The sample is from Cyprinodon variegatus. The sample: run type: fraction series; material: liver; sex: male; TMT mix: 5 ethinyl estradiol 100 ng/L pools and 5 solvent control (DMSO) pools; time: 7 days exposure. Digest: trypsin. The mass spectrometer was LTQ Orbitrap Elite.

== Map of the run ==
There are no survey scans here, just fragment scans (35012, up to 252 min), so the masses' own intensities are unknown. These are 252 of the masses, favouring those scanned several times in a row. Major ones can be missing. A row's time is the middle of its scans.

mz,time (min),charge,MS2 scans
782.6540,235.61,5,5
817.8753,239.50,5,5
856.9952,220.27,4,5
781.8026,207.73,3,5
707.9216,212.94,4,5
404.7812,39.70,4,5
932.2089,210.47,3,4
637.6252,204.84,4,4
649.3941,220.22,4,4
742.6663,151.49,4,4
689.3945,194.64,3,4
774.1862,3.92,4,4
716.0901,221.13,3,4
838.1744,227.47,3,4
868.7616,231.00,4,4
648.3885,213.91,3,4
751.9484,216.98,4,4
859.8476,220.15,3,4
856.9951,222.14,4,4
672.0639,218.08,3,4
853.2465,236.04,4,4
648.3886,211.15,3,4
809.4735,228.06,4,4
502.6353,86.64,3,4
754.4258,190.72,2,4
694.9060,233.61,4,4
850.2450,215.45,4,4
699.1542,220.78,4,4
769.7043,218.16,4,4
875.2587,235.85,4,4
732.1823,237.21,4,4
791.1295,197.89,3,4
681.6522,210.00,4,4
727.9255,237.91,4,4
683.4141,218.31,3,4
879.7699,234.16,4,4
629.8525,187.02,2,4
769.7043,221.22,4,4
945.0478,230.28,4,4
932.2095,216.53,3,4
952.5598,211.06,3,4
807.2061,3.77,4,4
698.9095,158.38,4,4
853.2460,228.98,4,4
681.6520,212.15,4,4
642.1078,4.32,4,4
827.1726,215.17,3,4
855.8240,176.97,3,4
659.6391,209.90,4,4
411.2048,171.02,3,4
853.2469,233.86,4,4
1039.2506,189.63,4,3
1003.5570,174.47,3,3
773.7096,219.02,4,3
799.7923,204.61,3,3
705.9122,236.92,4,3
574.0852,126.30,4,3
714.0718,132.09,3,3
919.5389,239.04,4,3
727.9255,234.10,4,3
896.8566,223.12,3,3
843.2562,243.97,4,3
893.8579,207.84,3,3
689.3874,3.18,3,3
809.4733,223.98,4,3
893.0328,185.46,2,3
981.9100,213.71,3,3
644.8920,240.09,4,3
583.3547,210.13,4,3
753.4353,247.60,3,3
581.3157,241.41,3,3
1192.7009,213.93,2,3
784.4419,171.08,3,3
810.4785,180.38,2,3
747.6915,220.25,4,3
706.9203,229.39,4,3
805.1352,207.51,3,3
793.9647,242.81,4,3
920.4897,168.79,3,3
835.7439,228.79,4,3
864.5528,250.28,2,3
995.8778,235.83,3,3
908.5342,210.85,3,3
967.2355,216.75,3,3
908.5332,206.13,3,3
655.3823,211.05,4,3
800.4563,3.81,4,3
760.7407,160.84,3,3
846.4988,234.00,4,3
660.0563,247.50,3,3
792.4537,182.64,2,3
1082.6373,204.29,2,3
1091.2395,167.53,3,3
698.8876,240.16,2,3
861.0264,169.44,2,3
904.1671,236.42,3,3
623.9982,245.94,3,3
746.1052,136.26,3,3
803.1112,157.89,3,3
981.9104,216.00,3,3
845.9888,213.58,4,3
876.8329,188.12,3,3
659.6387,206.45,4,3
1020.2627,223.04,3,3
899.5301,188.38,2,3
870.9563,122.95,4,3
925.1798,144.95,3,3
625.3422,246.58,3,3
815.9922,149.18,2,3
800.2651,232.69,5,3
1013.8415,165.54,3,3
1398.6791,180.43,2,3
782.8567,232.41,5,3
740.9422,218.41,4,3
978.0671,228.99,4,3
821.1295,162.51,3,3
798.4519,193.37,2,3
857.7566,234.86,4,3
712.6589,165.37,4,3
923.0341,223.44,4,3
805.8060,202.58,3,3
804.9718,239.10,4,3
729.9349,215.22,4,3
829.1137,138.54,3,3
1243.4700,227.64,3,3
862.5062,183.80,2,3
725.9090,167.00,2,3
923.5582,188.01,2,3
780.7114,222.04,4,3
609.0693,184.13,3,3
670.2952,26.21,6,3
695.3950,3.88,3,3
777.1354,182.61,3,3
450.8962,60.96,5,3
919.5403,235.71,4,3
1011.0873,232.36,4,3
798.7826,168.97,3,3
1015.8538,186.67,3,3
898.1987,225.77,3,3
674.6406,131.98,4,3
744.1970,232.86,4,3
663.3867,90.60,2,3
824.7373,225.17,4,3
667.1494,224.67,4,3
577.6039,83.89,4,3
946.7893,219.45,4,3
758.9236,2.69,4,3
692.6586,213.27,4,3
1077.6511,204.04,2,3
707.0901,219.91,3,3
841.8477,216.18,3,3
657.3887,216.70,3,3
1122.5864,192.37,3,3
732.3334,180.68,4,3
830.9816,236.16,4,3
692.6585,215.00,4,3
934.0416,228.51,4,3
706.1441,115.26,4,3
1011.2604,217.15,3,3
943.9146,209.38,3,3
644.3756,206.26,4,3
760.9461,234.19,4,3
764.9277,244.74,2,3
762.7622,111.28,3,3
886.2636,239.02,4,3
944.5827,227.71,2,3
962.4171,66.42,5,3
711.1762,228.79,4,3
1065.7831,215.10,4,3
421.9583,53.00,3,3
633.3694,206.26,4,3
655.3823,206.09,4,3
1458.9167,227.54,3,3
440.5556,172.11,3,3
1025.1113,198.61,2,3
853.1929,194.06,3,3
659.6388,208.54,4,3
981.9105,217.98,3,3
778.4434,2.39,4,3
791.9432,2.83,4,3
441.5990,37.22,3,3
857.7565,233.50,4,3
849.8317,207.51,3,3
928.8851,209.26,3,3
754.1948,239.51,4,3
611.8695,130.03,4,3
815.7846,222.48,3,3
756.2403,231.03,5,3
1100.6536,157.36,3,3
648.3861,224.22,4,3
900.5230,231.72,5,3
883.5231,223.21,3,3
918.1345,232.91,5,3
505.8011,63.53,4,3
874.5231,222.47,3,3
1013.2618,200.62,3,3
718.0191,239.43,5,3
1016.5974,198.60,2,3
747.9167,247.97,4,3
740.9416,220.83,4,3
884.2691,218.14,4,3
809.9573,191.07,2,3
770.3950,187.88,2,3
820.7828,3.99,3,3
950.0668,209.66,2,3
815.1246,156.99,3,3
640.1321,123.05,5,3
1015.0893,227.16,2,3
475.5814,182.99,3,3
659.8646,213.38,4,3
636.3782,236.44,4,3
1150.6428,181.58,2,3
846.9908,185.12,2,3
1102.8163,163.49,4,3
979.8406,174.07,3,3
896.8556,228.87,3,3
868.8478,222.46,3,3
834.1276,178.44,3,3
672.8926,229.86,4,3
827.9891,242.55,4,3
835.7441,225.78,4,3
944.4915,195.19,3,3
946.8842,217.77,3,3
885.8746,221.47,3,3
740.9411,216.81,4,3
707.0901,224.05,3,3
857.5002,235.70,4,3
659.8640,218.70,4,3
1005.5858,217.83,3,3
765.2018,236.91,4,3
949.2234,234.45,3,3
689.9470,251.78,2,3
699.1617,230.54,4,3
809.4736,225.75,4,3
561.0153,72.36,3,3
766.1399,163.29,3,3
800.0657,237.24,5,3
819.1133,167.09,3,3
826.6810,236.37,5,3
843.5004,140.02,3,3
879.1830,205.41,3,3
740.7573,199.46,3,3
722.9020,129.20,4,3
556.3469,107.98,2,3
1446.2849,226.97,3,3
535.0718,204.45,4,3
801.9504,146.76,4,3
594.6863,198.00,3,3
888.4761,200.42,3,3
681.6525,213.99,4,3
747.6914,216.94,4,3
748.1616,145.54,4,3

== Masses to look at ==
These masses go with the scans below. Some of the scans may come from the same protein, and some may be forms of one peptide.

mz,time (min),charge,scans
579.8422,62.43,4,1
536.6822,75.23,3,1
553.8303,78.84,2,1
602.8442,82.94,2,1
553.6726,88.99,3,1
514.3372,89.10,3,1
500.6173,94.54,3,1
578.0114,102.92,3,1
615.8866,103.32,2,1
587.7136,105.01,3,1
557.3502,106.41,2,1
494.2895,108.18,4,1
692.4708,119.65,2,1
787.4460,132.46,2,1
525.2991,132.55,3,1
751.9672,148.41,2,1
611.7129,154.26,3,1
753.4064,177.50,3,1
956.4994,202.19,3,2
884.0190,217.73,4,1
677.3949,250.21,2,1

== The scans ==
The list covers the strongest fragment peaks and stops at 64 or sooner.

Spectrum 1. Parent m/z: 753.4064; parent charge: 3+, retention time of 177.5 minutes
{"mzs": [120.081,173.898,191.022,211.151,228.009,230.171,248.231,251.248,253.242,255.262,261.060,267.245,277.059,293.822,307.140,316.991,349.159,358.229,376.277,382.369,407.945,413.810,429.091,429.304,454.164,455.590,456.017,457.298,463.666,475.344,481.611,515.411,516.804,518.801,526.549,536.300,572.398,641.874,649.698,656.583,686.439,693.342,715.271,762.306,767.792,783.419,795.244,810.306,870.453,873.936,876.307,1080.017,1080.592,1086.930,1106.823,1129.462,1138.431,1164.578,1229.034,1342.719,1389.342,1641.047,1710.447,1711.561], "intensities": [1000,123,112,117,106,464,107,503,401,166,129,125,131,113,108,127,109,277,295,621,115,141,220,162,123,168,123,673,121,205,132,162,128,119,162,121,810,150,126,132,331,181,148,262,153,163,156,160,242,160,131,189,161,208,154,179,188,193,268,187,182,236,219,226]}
Match: [TMT6plex]-QVPNDSFFNFFNPVK[TMT6plex]
Estimated confidence: near certain
Source protein: Nucleosome assembly protein 1-like 4a (A0A3Q2DNG1)
Interpreted peaks: [(120.081, "imm(F)"), (230.171, "whole tag"), (358.229, "b1+"), (376.277, "y1+"), (429.304, "a2+"), (457.298, "b2+"), (475.344, "y2+"), (572.398, "y3+"), (686.439, "y4+"), (783.419, "b5+"), (870.453, "b6+"), (1164.578, "b8+")]

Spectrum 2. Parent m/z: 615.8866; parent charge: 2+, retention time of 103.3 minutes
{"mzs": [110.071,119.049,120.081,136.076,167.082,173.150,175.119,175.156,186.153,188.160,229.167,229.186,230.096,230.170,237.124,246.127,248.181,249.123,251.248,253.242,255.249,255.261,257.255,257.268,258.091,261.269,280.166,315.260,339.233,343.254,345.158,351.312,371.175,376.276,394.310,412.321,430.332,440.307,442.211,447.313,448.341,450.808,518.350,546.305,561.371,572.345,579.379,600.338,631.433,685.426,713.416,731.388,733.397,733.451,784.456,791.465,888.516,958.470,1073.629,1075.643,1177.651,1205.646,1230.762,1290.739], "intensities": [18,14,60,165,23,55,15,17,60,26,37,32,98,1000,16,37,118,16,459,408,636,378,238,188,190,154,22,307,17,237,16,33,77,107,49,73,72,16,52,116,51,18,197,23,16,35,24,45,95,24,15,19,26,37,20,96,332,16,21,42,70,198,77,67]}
Match: [TMT6plex]-LPC[Carbamidomethyl]IAAK[TMT6plex]
Estimated confidence: near certain
Source protein: Citrate synthase (A0A3Q2GG68)
Interpreted peaks: [(230.170, "whole tag"), (315.260, "a1+"), (343.254, "b1+"), (345.158, "internal-C[Carbamidomethyl]IA"), (371.175, "internal-PC[Carbamidomethyl]I"), (376.276, "y1+"), (440.307, "b2+"), (442.211, "internal-PC[Carbamidomethyl]IA"), (447.313, "y2+"), (518.350, "y3+"), (572.345, "a3+"), (600.338, "b3+"), (631.433, "y4+"), (685.426, "a4+"), (713.416, "b4+"), (784.456, "b5+"), (791.465, "y5+"), (888.516, "y6+"), (1230.762, "precursor+")]

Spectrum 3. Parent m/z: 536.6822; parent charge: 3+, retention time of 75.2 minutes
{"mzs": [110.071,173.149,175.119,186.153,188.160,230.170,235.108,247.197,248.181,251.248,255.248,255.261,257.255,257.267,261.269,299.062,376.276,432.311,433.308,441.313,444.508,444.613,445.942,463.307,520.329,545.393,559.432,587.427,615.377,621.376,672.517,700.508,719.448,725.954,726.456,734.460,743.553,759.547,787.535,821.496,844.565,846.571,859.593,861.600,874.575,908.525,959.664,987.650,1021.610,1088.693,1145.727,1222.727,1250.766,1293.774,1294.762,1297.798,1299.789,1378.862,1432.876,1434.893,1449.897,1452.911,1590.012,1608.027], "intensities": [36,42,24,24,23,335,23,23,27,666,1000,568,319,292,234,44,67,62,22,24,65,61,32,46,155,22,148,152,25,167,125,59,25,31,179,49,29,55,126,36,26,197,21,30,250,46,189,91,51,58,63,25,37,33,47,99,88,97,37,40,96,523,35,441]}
Match: [TMT6plex]-K[TMT6plex]ISSLTGSK[TMT6plex]
Estimated confidence: near certain
Source protein: Prohibitin (A0A3Q2CXV3)
Interpreted peaks: [(230.170, "whole tag"), (376.276, "y1+"), (463.307, "y2+"), (520.329, "y3+"), (559.432, "a1+"), (587.427, "b1+"), (621.376, "y4+"), (672.517, "a2+"), (700.508, "b2+"), (734.460, "y5+"), (759.547, "a3+"), (821.496, "y6+"), (874.575, "b4+"), (908.525, "y7+"), (959.664, "a5+"), (987.650, "b5+"), (1021.610, "y8+"), (1145.727, "b7+"), (1608.027, "precursor+")]

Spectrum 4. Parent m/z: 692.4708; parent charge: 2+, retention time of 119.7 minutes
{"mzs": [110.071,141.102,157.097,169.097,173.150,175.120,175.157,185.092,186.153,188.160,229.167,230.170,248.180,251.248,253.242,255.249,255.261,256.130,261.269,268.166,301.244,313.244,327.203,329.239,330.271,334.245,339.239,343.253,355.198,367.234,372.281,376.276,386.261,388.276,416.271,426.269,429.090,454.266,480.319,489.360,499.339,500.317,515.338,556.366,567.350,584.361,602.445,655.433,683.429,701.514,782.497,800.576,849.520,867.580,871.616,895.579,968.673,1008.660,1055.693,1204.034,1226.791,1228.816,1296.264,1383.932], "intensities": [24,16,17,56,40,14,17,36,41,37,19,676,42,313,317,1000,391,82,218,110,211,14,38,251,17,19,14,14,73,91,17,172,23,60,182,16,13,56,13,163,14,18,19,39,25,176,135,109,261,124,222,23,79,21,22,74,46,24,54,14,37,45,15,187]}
Match: [TMT6plex]-VSPAVVIIK[TMT6plex]
Estimated confidence: near certain
Source protein: allantoinase (A0A3Q2G0D7)
Interpreted peaks: [(230.170, "whole tag"), (256.130, "internal-SPA"), (268.166, "internal-PAV"), (301.244, "a1+"), (329.239, "b1+"), (355.198, "internal-SPAV"), (367.234, "internal-PAVV"), (376.276, "y1+"), (388.276, "a2+"), (416.271, "b2+"), (480.319, "internal-PAVVI"), (489.360, "y2+"), (556.366, "a4+"), (584.361, "b4+"), (602.445, "y3+"), (655.433, "a5+"), (683.429, "b5+"), (701.514, "y4+"), (782.497, "b6+"), (800.576, "y5+"), (871.616, "y6+"), (895.579, "b7+"), (968.673, "y7+"), (1008.660, "b8+"), (1055.693, "y8+"), (1383.932, "precursor+")]

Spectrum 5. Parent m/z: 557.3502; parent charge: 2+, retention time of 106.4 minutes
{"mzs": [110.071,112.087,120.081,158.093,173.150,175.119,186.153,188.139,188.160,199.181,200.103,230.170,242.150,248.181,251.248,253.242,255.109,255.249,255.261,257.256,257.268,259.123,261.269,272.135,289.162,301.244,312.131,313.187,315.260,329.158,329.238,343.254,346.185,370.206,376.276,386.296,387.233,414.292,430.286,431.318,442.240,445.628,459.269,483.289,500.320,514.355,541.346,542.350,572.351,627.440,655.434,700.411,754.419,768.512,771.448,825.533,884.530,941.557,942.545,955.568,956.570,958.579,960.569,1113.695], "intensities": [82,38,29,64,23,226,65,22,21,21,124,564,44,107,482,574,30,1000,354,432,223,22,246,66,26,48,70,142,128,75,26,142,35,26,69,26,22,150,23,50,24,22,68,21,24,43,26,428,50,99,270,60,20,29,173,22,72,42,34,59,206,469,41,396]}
Match: [TMT6plex]-LAQLIGNR
Estimated confidence: near certain
Source protein: Nucleolar protein 56 (A0A3Q2G0J5)
Interpreted peaks: [(112.087, "imm(R-NH3)"), (158.093, "y1-NH3+"), (175.119, "y1+"), (230.170, "whole tag"), (272.135, "y2-NH3+"), (289.162, "y2+"), (313.187, "internal-AQL"), (315.260, "a1+"), (329.158, "y3-NH3+"), (343.254, "b1+"), (346.185, "y3+"), (386.296, "a2+"), (414.292, "b2+"), (442.240, "y4-NH3+"), (459.269, "y4+"), (514.355, "a3+"), (542.350, "b3+"), (572.351, "y5+"), (627.440, "a4+"), (655.434, "b4+"), (700.411, "y6+"), (754.419, "y7-NH3+"), (768.512, "b5+"), (771.448, "y7+"), (825.533, "b6+"), (1113.695, "precursor+")]

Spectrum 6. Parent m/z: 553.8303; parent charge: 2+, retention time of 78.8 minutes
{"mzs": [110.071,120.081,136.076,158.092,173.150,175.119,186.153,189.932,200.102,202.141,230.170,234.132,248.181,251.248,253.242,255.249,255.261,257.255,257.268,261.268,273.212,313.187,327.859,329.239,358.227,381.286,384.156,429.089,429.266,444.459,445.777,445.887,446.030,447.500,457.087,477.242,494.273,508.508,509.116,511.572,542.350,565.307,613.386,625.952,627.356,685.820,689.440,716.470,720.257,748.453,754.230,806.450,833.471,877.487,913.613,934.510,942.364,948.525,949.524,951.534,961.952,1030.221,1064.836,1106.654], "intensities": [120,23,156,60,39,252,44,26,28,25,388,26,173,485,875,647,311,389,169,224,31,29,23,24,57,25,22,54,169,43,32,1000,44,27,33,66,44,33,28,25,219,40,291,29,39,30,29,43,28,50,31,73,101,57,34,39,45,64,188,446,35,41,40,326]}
Match: [TMT6plex]-AGALAYGVR
Estimated confidence: near certain
Source protein: Prohibitin (A0A3Q2CXV3)
Interpreted peaks: [(136.076, "imm(Y)"), (158.092, "y1-NH3+"), (175.119, "y1+"), (230.170, "whole tag"), (273.212, "a1+"), (358.227, "b2+"), (429.266, "b3+"), (477.242, "y4-NH3+"), (494.273, "y4+"), (542.350, "b4+"), (565.307, "y5+"), (613.386, "b5+"), (806.450, "y8+"), (833.471, "b7+"), (1106.654, "precursor+")]

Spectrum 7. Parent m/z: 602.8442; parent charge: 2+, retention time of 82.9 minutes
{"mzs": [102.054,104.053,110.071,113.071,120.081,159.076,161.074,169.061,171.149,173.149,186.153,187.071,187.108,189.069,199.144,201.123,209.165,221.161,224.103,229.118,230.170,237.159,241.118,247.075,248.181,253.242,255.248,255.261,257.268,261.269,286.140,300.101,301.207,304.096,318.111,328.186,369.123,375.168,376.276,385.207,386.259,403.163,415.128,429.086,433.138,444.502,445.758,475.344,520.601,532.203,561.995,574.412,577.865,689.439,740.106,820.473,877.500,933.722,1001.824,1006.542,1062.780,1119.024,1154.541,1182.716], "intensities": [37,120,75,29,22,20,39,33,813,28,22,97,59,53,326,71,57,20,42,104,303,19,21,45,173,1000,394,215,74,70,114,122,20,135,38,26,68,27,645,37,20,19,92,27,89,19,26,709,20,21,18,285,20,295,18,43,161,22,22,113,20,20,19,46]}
Match: VVEGMDVVK[TMT6plex]
Estimated confidence: near certain
Source protein: Peptidyl-prolyl cis-trans isomerase (A0A3Q2CMC8)
Interpreted peaks: [(102.054, "imm(E)"), (104.053, "imm(M)"), (159.076, "internal-EG-CO"), (161.074, "internal-GM-CO"), (169.061, "internal-EG-H2O"), (171.149, "a2+"), (187.071, "internal-EG"), (189.069, "internal-GM"), (199.144, "b2+"), (201.123, "internal-VE-CO"), (229.118, "internal-VE"), (230.170, "whole tag"), (247.075, "internal-MD"), (286.140, "internal-VEG"), (300.101, "internal-EGM-H2O"), (304.096, "internal-GMD"), (318.111, "internal-EGM"), (328.186, "b3+"), (376.276, "y1+"), (385.207, "b4+"), (403.163, "internal-GMDV"), (433.138, "internal-EGMD"), (475.344, "y2+"), (574.412, "y3+"), (689.439, "y4+"), (820.473, "y5+"), (877.500, "y6+"), (1006.542, "y7+")]

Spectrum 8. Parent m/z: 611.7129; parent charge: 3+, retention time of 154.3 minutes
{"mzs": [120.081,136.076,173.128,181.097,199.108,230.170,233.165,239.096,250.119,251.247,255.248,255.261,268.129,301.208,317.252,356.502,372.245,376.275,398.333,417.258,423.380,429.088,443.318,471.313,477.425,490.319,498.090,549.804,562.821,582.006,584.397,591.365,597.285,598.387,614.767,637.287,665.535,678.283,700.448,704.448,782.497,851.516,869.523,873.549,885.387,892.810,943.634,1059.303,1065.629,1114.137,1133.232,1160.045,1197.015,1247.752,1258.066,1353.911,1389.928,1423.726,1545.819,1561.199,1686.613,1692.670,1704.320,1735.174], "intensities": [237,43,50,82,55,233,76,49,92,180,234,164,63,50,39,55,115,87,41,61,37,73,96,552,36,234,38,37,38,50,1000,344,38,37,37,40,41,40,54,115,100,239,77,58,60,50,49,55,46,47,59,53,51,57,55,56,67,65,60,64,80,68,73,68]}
Match: [TMT6plex]-AAVLPTSIFLTNK[TMT6plex]
Estimated confidence: near certain
Source protein: Protein arginine N-methyltransferase 5 (A0A3Q2FK83)
Interpreted peaks: [(120.081, "imm(F)"), (181.097, "internal-PT-H2O"), (199.108, "internal-PT"), (230.170, "whole tag"), (301.208, "b1+"), (372.245, "b2+"), (376.275, "y1+"), (417.258, "y5-H2O++"), (443.318, "a3+"), (471.313, "b3+"), (490.319, "y2+"), (584.397, "b4+"), (591.365, "y3+"), (704.448, "y4+"), (782.497, "b6+"), (851.516, "y5+"), (869.523, "b7+")]

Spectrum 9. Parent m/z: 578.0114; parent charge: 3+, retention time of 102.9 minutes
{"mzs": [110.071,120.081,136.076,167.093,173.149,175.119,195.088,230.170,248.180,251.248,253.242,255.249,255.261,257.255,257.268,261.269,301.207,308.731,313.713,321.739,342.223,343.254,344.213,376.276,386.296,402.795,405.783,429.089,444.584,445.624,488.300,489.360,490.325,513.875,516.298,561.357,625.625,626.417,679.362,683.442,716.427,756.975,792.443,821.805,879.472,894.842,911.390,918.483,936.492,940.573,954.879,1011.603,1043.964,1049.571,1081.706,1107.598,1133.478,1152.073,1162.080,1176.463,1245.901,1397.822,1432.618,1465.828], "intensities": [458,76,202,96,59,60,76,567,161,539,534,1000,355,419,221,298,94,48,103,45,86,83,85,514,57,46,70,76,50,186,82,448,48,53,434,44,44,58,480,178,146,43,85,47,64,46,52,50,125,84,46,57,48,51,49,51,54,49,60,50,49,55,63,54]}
Match: [TMT6plex]-NTAYLSGLGHLK[TMT6plex]
Estimated confidence: near certain
Source protein: allantoinase (A0A3Q2G0D7)
Interpreted peaks: [(110.071, "imm(H)"), (136.076, "imm(Y)"), (230.170, "whole tag"), (313.713, "y3++"), (342.223, "y4++"), (344.213, "b1+"), (376.276, "y1+"), (488.300, "a3+"), (489.360, "y2+"), (516.298, "b3+"), (626.417, "y3+"), (679.362, "b4+"), (683.442, "y4+"), (792.443, "b5+"), (879.472, "b6+"), (918.483, "b7-H2O+"), (936.492, "b7+"), (940.573, "y7+"), (1049.571, "b8+")]

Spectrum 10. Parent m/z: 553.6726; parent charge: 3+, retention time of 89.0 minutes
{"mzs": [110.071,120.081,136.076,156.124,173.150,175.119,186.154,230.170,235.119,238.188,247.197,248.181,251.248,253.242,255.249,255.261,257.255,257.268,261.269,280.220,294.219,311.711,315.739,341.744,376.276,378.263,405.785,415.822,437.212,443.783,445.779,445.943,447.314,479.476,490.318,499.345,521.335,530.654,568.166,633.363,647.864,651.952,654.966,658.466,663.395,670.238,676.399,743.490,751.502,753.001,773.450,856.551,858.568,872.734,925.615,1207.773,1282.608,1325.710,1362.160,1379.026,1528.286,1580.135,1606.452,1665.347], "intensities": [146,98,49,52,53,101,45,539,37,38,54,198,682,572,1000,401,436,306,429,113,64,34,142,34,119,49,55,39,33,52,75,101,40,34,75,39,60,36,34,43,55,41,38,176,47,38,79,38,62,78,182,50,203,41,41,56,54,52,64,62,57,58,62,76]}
Match: [TMT6plex]-K[TMT6plex]APMPWNK[TMT6plex]
Estimated confidence: very likely
Source protein: tRNA (cytosine(34)-C(5))-methyltransferase (A0A3Q2DII7)
Interpreted peaks: [(230.170, "whole tag"), (294.219, "b1++"), (376.276, "y1+"), (378.263, "b3++"), (443.783, "b4++"), (490.318, "y2+"), (633.363, "b7-H2O++"), (658.466, "b2+"), (676.399, "y3+"), (773.450, "y4+")]

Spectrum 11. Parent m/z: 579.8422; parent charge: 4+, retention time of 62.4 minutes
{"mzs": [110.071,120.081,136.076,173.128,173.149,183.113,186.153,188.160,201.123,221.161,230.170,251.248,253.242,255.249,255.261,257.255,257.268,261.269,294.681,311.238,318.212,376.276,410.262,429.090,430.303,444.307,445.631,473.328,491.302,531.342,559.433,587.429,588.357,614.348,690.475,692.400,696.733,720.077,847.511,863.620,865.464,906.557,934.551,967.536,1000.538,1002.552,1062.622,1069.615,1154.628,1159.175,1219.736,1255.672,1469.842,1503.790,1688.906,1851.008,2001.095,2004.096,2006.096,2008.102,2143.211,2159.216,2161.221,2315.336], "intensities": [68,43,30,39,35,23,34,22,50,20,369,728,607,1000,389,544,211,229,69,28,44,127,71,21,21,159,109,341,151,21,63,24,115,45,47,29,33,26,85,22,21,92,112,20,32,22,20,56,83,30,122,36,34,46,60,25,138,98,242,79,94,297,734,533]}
Match: [TMT6plex]-K[TMT6plex]MESYGTSSGK[TMT6plex]PK[TMT6plex]
Estimated confidence: very likely
Source protein: Peptidyl-prolyl cis-trans isomerase (A0A3Q2CMC8)
Interpreted peaks: [(136.076, "imm(Y)"), (230.170, "whole tag"), (376.276, "y1+"), (444.307, "y4++"), (473.328, "y2+"), (531.342, "y6++"), (559.433, "a1+"), (587.429, "b1+"), (690.475, "a2+"), (847.511, "b3+"), (865.464, "y12++"), (934.551, "b4+"), (1154.628, "b6+"), (1219.736, "y8+"), (1255.672, "b7+"), (1469.842, "y10+")]

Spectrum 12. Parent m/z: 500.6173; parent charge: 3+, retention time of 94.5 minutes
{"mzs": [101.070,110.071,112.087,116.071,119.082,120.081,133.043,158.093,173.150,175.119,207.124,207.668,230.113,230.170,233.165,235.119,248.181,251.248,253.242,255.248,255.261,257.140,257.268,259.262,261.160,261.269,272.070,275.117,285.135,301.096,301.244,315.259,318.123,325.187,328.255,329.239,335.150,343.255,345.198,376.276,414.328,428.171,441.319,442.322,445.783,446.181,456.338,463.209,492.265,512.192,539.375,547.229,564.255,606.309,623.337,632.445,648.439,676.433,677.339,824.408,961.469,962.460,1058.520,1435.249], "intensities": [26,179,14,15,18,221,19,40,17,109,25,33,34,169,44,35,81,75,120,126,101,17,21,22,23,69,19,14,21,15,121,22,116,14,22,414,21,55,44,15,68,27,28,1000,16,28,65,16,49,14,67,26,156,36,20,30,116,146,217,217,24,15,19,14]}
Match: [TMT6plex]-VIPHFITQC[Carbamidomethyl]R
Estimated confidence: near certain
Source protein: Alcohol dehydrogenase 1-like (A0A3Q2GMK4)
Interpreted peaks: [(101.070, "imm(Q)"), (110.071, "imm(H)"), (112.087, "imm(R-NH3)"), (120.081, "imm(F)"), (133.043, "imm(C(cam))"), (158.093, "y1-NH3+"), (175.119, "y1+"), (207.124, "internal-PH-CO"), (230.113, "internal-TQ"), (230.170, "whole tag"), (233.165, "internal-FI-CO"), (235.119, "internal-PH"), (257.140, "internal-HF-CO"), (261.160, "internal-FI"), (285.135, "internal-HF"), (301.244, "a1+"), (318.123, "y2-NH3+"), (329.239, "b1+"), (335.150, "y2+"), (414.328, "a2+"), (442.322, "b2+"), (446.181, "y3-NH3+"), (463.209, "y3+"), (539.375, "b3+"), (547.229, "y4-NH3+"), (564.255, "y4+"), (648.439, "a4+"), (676.433, "b4+"), (677.339, "y5+"), (824.408, "y6+"), (961.469, "y7+"), (1058.520, "y8+")]

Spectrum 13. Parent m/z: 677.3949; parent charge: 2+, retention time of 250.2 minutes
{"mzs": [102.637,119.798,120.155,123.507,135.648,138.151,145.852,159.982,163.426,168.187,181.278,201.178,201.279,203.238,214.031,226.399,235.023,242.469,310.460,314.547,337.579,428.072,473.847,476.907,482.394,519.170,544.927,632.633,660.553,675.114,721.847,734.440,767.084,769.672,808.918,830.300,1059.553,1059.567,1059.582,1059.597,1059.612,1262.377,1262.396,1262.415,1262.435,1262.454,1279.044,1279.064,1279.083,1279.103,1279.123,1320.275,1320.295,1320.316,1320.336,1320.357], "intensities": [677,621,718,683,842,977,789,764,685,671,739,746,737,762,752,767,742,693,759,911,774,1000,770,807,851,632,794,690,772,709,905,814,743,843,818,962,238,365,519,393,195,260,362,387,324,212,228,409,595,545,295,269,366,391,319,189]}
Match: no peptide assigned

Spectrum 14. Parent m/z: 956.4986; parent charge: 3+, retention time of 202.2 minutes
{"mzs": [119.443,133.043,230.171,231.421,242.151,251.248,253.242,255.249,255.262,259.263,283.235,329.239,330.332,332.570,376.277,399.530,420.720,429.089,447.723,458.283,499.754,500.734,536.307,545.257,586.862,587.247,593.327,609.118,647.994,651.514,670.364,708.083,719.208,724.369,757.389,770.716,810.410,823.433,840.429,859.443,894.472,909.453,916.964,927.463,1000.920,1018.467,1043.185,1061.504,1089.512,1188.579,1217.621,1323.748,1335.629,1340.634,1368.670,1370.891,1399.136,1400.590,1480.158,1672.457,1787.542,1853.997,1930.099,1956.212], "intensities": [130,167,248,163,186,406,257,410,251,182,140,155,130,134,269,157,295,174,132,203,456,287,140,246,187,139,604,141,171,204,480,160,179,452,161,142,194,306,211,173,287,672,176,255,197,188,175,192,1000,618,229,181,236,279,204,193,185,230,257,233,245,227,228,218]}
Match: [TMT6plex]-VEPDSTC[Carbamidomethyl]AVFGLGAVGLAAVMGC[Carbamidomethyl]K[TMT6plex]
Estimated confidence: near certain
Source protein: Alcohol dehydrogenase 1-like (A0A3Q2GMK4)
Interpreted peaks: [(133.043, "imm(C(cam))"), (230.171, "whole tag"), (242.151, "internal-LGA"), (329.239, "b1+"), (376.277, "y1+"), (458.283, "b2+"), (536.307, "y2+"), (593.327, "y3+"), (670.364, "b4+"), (724.369, "y4+"), (757.389, "b5+"), (823.433, "y5+"), (840.429, "b6-H2O+"), (894.472, "y6+"), (1018.467, "b7+"), (1089.512, "b8+"), (1188.579, "b9+"), (1335.629, "b10+")]

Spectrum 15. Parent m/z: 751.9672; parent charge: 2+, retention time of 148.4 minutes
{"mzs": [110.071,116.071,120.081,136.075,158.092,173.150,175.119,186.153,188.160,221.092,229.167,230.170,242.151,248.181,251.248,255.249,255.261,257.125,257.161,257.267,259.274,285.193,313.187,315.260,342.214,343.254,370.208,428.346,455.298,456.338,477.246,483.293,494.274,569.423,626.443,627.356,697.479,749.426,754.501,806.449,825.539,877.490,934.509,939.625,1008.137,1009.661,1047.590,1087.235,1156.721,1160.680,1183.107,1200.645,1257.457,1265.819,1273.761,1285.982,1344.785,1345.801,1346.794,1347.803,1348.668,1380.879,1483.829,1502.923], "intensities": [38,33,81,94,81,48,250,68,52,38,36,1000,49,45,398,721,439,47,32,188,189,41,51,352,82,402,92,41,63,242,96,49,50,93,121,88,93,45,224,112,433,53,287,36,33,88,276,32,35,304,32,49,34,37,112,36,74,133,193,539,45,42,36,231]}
Relative to scan 6, the neutral mass is about 396.27 Da heavier. Shared peaks include that scan's y1+, y4+ and y8+. Shifted by that mass: scan 6's b2+ to 754.501 (b6+ here), b3+ to 825.539 (b7+ here), b5+ to 1009.661 (b9+ here).
Match: [TMT6plex]-LLLGAGALAYGVR
Estimated confidence: near certain
Source protein: Prohibitin (A0A3Q2CXV3)
Interpreted peaks: [(136.075, "imm(Y)"), (158.092, "y1-NH3+"), (175.119, "y1+"), (230.170, "whole tag"), (242.151, "internal-LGA"), (257.125, "internal-GAGA"), (257.161, "y2-NH3+"), (313.187, "internal-AGAL"), (315.260, "a1+"), (343.254, "b1+"), (428.346, "a2+"), (456.338, "b2+"), (477.246, "y4-NH3+"), (494.274, "y4+"), (569.423, "b3+"), (626.443, "b4+"), (697.479, "b5+"), (749.426, "y7+"), (754.501, "b6+"), (806.449, "y8+"), (825.539, "b7+"), (877.490, "y9+"), (934.509, "y10+"), (1009.661, "b9+"), (1047.590, "y11+"), (1160.680, "y12+"), (1502.923, "precursor+")]

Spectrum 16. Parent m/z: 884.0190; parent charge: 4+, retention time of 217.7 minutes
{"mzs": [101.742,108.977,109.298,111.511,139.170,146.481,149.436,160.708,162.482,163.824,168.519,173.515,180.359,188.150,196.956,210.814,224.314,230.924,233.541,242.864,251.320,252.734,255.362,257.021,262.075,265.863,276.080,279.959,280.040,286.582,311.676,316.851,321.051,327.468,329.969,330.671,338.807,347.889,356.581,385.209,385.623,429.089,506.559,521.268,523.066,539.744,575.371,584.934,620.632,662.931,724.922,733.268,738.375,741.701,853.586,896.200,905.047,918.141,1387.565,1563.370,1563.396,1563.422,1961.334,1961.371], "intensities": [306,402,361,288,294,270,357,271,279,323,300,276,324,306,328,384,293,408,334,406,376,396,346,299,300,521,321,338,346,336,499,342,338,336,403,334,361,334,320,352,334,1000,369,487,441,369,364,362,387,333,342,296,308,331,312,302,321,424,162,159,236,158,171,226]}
Match: no reliable match

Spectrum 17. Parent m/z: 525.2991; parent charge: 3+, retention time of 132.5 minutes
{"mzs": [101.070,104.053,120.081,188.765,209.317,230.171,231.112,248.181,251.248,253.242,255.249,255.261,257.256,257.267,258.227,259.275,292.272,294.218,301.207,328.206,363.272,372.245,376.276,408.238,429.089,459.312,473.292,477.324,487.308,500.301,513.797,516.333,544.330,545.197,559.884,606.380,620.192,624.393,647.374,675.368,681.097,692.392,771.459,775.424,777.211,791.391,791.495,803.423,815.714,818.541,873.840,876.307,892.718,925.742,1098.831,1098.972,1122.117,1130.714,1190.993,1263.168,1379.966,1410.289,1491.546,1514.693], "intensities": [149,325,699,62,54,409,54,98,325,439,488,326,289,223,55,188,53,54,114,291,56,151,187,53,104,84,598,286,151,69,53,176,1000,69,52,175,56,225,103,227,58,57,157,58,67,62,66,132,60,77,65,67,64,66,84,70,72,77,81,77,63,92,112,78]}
Match: [TMT6plex]-AATAMQFFTK[TMT6plex]
Estimated confidence: near certain
Source protein: GTP cyclohydrolase 1 (A0A3Q2DTT9)
Interpreted peaks: [(101.070, "imm(Q)"), (104.053, "imm(M)"), (120.081, "imm(F)"), (230.171, "whole tag"), (301.207, "b1+"), (372.245, "b2+"), (376.276, "y1+"), (459.312, "y2-H2O+"), (473.292, "b3+"), (477.324, "y2+"), (516.333, "a4+"), (544.330, "b4+"), (606.380, "y3-H2O+"), (624.393, "y3+"), (647.374, "a5+"), (675.368, "b5+"), (771.459, "y4+"), (803.423, "b6+")]

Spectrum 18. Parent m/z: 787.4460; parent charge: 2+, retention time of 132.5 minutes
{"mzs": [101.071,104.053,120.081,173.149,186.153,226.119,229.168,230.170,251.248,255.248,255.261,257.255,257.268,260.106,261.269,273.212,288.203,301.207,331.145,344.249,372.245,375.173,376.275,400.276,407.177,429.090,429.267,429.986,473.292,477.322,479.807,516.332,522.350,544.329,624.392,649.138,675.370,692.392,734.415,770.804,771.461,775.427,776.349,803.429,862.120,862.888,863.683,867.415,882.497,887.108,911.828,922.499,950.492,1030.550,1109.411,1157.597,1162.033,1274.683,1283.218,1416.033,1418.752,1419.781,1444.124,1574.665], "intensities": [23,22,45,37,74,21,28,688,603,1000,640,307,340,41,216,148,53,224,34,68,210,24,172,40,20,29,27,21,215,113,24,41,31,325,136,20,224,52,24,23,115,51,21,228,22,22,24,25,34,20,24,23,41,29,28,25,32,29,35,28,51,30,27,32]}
The same neutral mass as scan 17, at another charge and at about the same time. Shared peaks include scan 17's b3+, b4+, b5+, b6+, y1+, y2+, y3+ and y4+.
Match: [TMT6plex]-AATAMQFFTK[TMT6plex]
Estimated confidence: near certain
Source protein: GTP cyclohydrolase 1 (A0A3Q2DTT9)
Interpreted peaks: [(101.071, "imm(Q)"), (104.053, "imm(M)"), (120.081, "imm(F)"), (230.170, "whole tag"), (273.212, "a1+"), (301.207, "b1+"), (331.145, "internal-AMQ"), (344.249, "a2+"), (372.245, "b2+"), (375.173, "internal-ATAM"), (376.275, "y1+"), (407.177, "internal-MQF"), (473.292, "b3+"), (477.322, "y2+"), (516.332, "a4+"), (544.329, "b4+"), (624.392, "y3+"), (675.370, "b5+"), (771.461, "y4+"), (775.427, "a6+"), (803.429, "b6+"), (882.497, "y5-NH3+"), (922.499, "a7+"), (950.492, "b7+"), (1030.550, "y6+")]

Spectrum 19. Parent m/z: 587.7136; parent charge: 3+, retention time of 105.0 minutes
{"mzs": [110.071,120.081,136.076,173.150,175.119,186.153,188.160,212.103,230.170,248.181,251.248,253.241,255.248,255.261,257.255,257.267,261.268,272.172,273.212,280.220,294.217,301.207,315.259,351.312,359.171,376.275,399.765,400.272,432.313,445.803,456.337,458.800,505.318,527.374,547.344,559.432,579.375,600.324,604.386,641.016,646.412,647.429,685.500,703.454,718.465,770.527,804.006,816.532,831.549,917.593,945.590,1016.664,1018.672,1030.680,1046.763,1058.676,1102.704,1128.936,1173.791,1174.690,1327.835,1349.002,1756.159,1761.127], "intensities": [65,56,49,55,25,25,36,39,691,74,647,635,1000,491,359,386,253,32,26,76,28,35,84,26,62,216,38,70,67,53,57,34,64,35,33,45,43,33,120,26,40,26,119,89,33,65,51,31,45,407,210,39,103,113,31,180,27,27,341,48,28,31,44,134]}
Match: [TMT6plex]-K[TMT6plex]PNFLVVEK[TMT6plex]
Estimated confidence: very likely
Source protein: V-type proton ATPase subunit F (A0A3Q2DVM9)
Interpreted peaks: [(120.081, "imm(F)"), (230.170, "whole tag"), (294.217, "b1++"), (376.275, "y1+"), (399.765, "b3++"), (505.318, "y2+"), (559.432, "a1+"), (579.375, "b6++"), (604.386, "y3+"), (703.454, "y4+"), (770.527, "a3+"), (816.532, "y5+"), (917.593, "a4+"), (945.590, "b4+"), (1030.680, "a5+"), (1058.676, "b5+"), (1761.127, "precursor+")]

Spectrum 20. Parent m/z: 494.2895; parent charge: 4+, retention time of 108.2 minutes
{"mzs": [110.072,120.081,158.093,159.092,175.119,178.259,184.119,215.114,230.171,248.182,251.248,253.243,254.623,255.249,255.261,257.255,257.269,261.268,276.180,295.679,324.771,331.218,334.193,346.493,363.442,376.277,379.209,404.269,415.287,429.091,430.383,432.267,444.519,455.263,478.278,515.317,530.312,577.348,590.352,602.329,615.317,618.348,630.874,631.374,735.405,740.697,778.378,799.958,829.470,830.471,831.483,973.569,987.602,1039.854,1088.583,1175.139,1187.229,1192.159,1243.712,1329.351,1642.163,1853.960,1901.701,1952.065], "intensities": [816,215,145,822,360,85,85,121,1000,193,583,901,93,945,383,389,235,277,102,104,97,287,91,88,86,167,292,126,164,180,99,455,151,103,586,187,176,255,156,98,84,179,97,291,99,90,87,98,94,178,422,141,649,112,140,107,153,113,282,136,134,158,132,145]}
Match: [TMT6plex]-TTWLDGK[TMT6plex]HVVFGR
Estimated confidence: near certain
Source protein: Peptidyl-prolyl cis-trans isomerase (A0A3Q2CMC8)
Interpreted peaks: [(110.072, "imm(H)"), (120.081, "imm(F)"), (158.093, "y1-NH3+"), (159.092, "imm(W)"), (175.119, "y1+"), (215.114, "y2-NH3+"), (230.171, "whole tag"), (331.218, "b1+"), (379.209, "y3+"), (404.269, "a2+"), (432.267, "b2+"), (478.278, "y4+"), (530.312, "internal-DGK[TMT6plex]"), (577.348, "y5+"), (590.352, "a3+"), (618.348, "b3+"), (630.874, "b7++"), (1243.712, "y9+")]

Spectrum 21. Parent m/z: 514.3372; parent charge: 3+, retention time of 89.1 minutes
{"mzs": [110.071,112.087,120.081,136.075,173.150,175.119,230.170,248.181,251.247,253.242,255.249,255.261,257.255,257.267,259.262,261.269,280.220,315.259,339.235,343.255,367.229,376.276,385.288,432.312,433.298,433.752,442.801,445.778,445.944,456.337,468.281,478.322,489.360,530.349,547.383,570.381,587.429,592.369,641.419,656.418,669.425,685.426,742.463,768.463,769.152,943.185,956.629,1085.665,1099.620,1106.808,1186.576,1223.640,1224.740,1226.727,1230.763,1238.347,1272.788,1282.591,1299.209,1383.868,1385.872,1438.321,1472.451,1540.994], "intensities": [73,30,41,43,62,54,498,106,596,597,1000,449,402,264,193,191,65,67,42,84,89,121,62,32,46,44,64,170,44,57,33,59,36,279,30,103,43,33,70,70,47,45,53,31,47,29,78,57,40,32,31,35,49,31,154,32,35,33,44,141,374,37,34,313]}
Match: [TMT6plex]-LINATLRPGK[TMT6plex]
Estimated confidence: very likely
Source protein: Myotubularin-related protein 9 (A0A3Q2FKM6)
Interpreted peaks: [(112.087, "imm(R-NH3)"), (230.170, "whole tag"), (315.259, "a1+"), (343.255, "b1+"), (376.276, "y1+"), (433.298, "y2+"), (456.337, "b2+"), (530.349, "y3+"), (570.381, "b3+"), (641.419, "b4+"), (669.425, "y4-NH3+"), (742.463, "b5+"), (1085.665, "y8+"), (1540.994, "precursor+")]

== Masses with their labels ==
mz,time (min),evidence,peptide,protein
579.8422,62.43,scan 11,[TMT6plex]-K[TMT6plex]MESYGTSSGK[TMT6plex]PK[TMT6plex],Peptidyl-prolyl cis-trans isomerase (A0A3Q2CMC8)
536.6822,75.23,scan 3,[TMT6plex]-K[TMT6plex]ISSLTGSK[TMT6plex],Prohibitin (A0A3Q2CXV3)
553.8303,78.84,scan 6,[TMT6plex]-AGALAYGVR,Prohibitin (A0A3Q2CXV3)
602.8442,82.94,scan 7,VVEGMDVVK[TMT6plex],Peptidyl-prolyl cis-trans isomerase (A0A3Q2CMC8)
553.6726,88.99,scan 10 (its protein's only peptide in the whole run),[TMT6plex]-K[TMT6plex]APMPWNK[TMT6plex],tRNA (cytosine(34)-C(5))-methyltransferase (A0A3Q2DII7) (rests on one peptide)
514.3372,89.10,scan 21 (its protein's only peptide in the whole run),[TMT6plex]-LINATLRPGK[TMT6plex],Myotubularin-related protein 9 (A0A3Q2FKM6) (rests on one peptide)
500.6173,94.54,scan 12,[TMT6plex]-VIPHFITQC[Carbamidomethyl]R,Alcohol dehydrogenase 1-like (A0A3Q2GMK4)
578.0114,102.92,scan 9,[TMT6plex]-NTAYLSGLGHLK[TMT6plex],allantoinase (A0A3Q2G0D7)
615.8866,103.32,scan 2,[TMT6plex]-LPC[Carbamidomethyl]IAAK[TMT6plex],Citrate synthase (A0A3Q2GG68)
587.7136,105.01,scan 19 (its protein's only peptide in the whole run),[TMT6plex]-K[TMT6plex]PNFLVVEK[TMT6plex],V-type proton ATPase subunit F (A0A3Q2DVM9) (rests on one peptide)
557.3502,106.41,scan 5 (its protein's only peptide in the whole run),[TMT6plex]-LAQLIGNR,Nucleolar protein 56 (A0A3Q2G0J5) (rests on one peptide)
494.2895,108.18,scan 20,[TMT6plex]-TTWLDGK[TMT6plex]HVVFGR,Peptidyl-prolyl cis-trans isomerase (A0A3Q2CMC8)
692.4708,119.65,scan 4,[TMT6plex]-VSPAVVIIK[TMT6plex],allantoinase (A0A3Q2G0D7)
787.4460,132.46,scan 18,[TMT6plex]-AATAMQFFTK[TMT6plex],GTP cyclohydrolase 1 (A0A3Q2DTT9)
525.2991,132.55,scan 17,[TMT6plex]-AATAMQFFTK[TMT6plex],GTP cyclohydrolase 1 (A0A3Q2DTT9)
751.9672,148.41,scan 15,[TMT6plex]-LLLGAGALAYGVR,Prohibitin (A0A3Q2CXV3)
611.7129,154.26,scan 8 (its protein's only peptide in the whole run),[TMT6plex]-AAVLPTSIFLTNK[TMT6plex],Protein arginine N-methyltransferase 5 (A0A3Q2FK83) (rests on one peptide)
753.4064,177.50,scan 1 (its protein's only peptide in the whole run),[TMT6plex]-QVPNDSFFNFFNPVK[TMT6plex],Nucleosome assembly protein 1-like 4a (A0A3Q2DNG1) (rests on one peptide)
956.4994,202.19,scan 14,[TMT6plex]-VEPDSTC[Carbamidomethyl]AVFGLGAVGLAAVMGC[Carbamidomethyl]K[TMT6plex],Alcohol dehydrogenase 1-like (A0A3Q2GMK4)
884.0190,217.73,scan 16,unassigned,-
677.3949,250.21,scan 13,unassigned,-

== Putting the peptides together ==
- Scans 3, 6 and 15: 3 peptides of Prohibitin (A0A3Q2CXV3). These scans cover residues 50-62 and 114-122 of its 136 residues.
- Scans 4 and 9: 2 peptides of allantoinase (A0A3Q2G0D7). These scans cover residues 21-29 and 369-380 of its 460 residues.
- Scans 7, 11 and 20: 3 peptides of Peptidyl-prolyl cis-trans isomerase (A0A3Q2CMC8). These scans cover residues 119-153 of its 164 residues.
- Scans 12 and 14: 2 peptides of Alcohol dehydrogenase 1-like (A0A3Q2GMK4). These scans cover residues 91-100 and 191-214 of its 378 residues.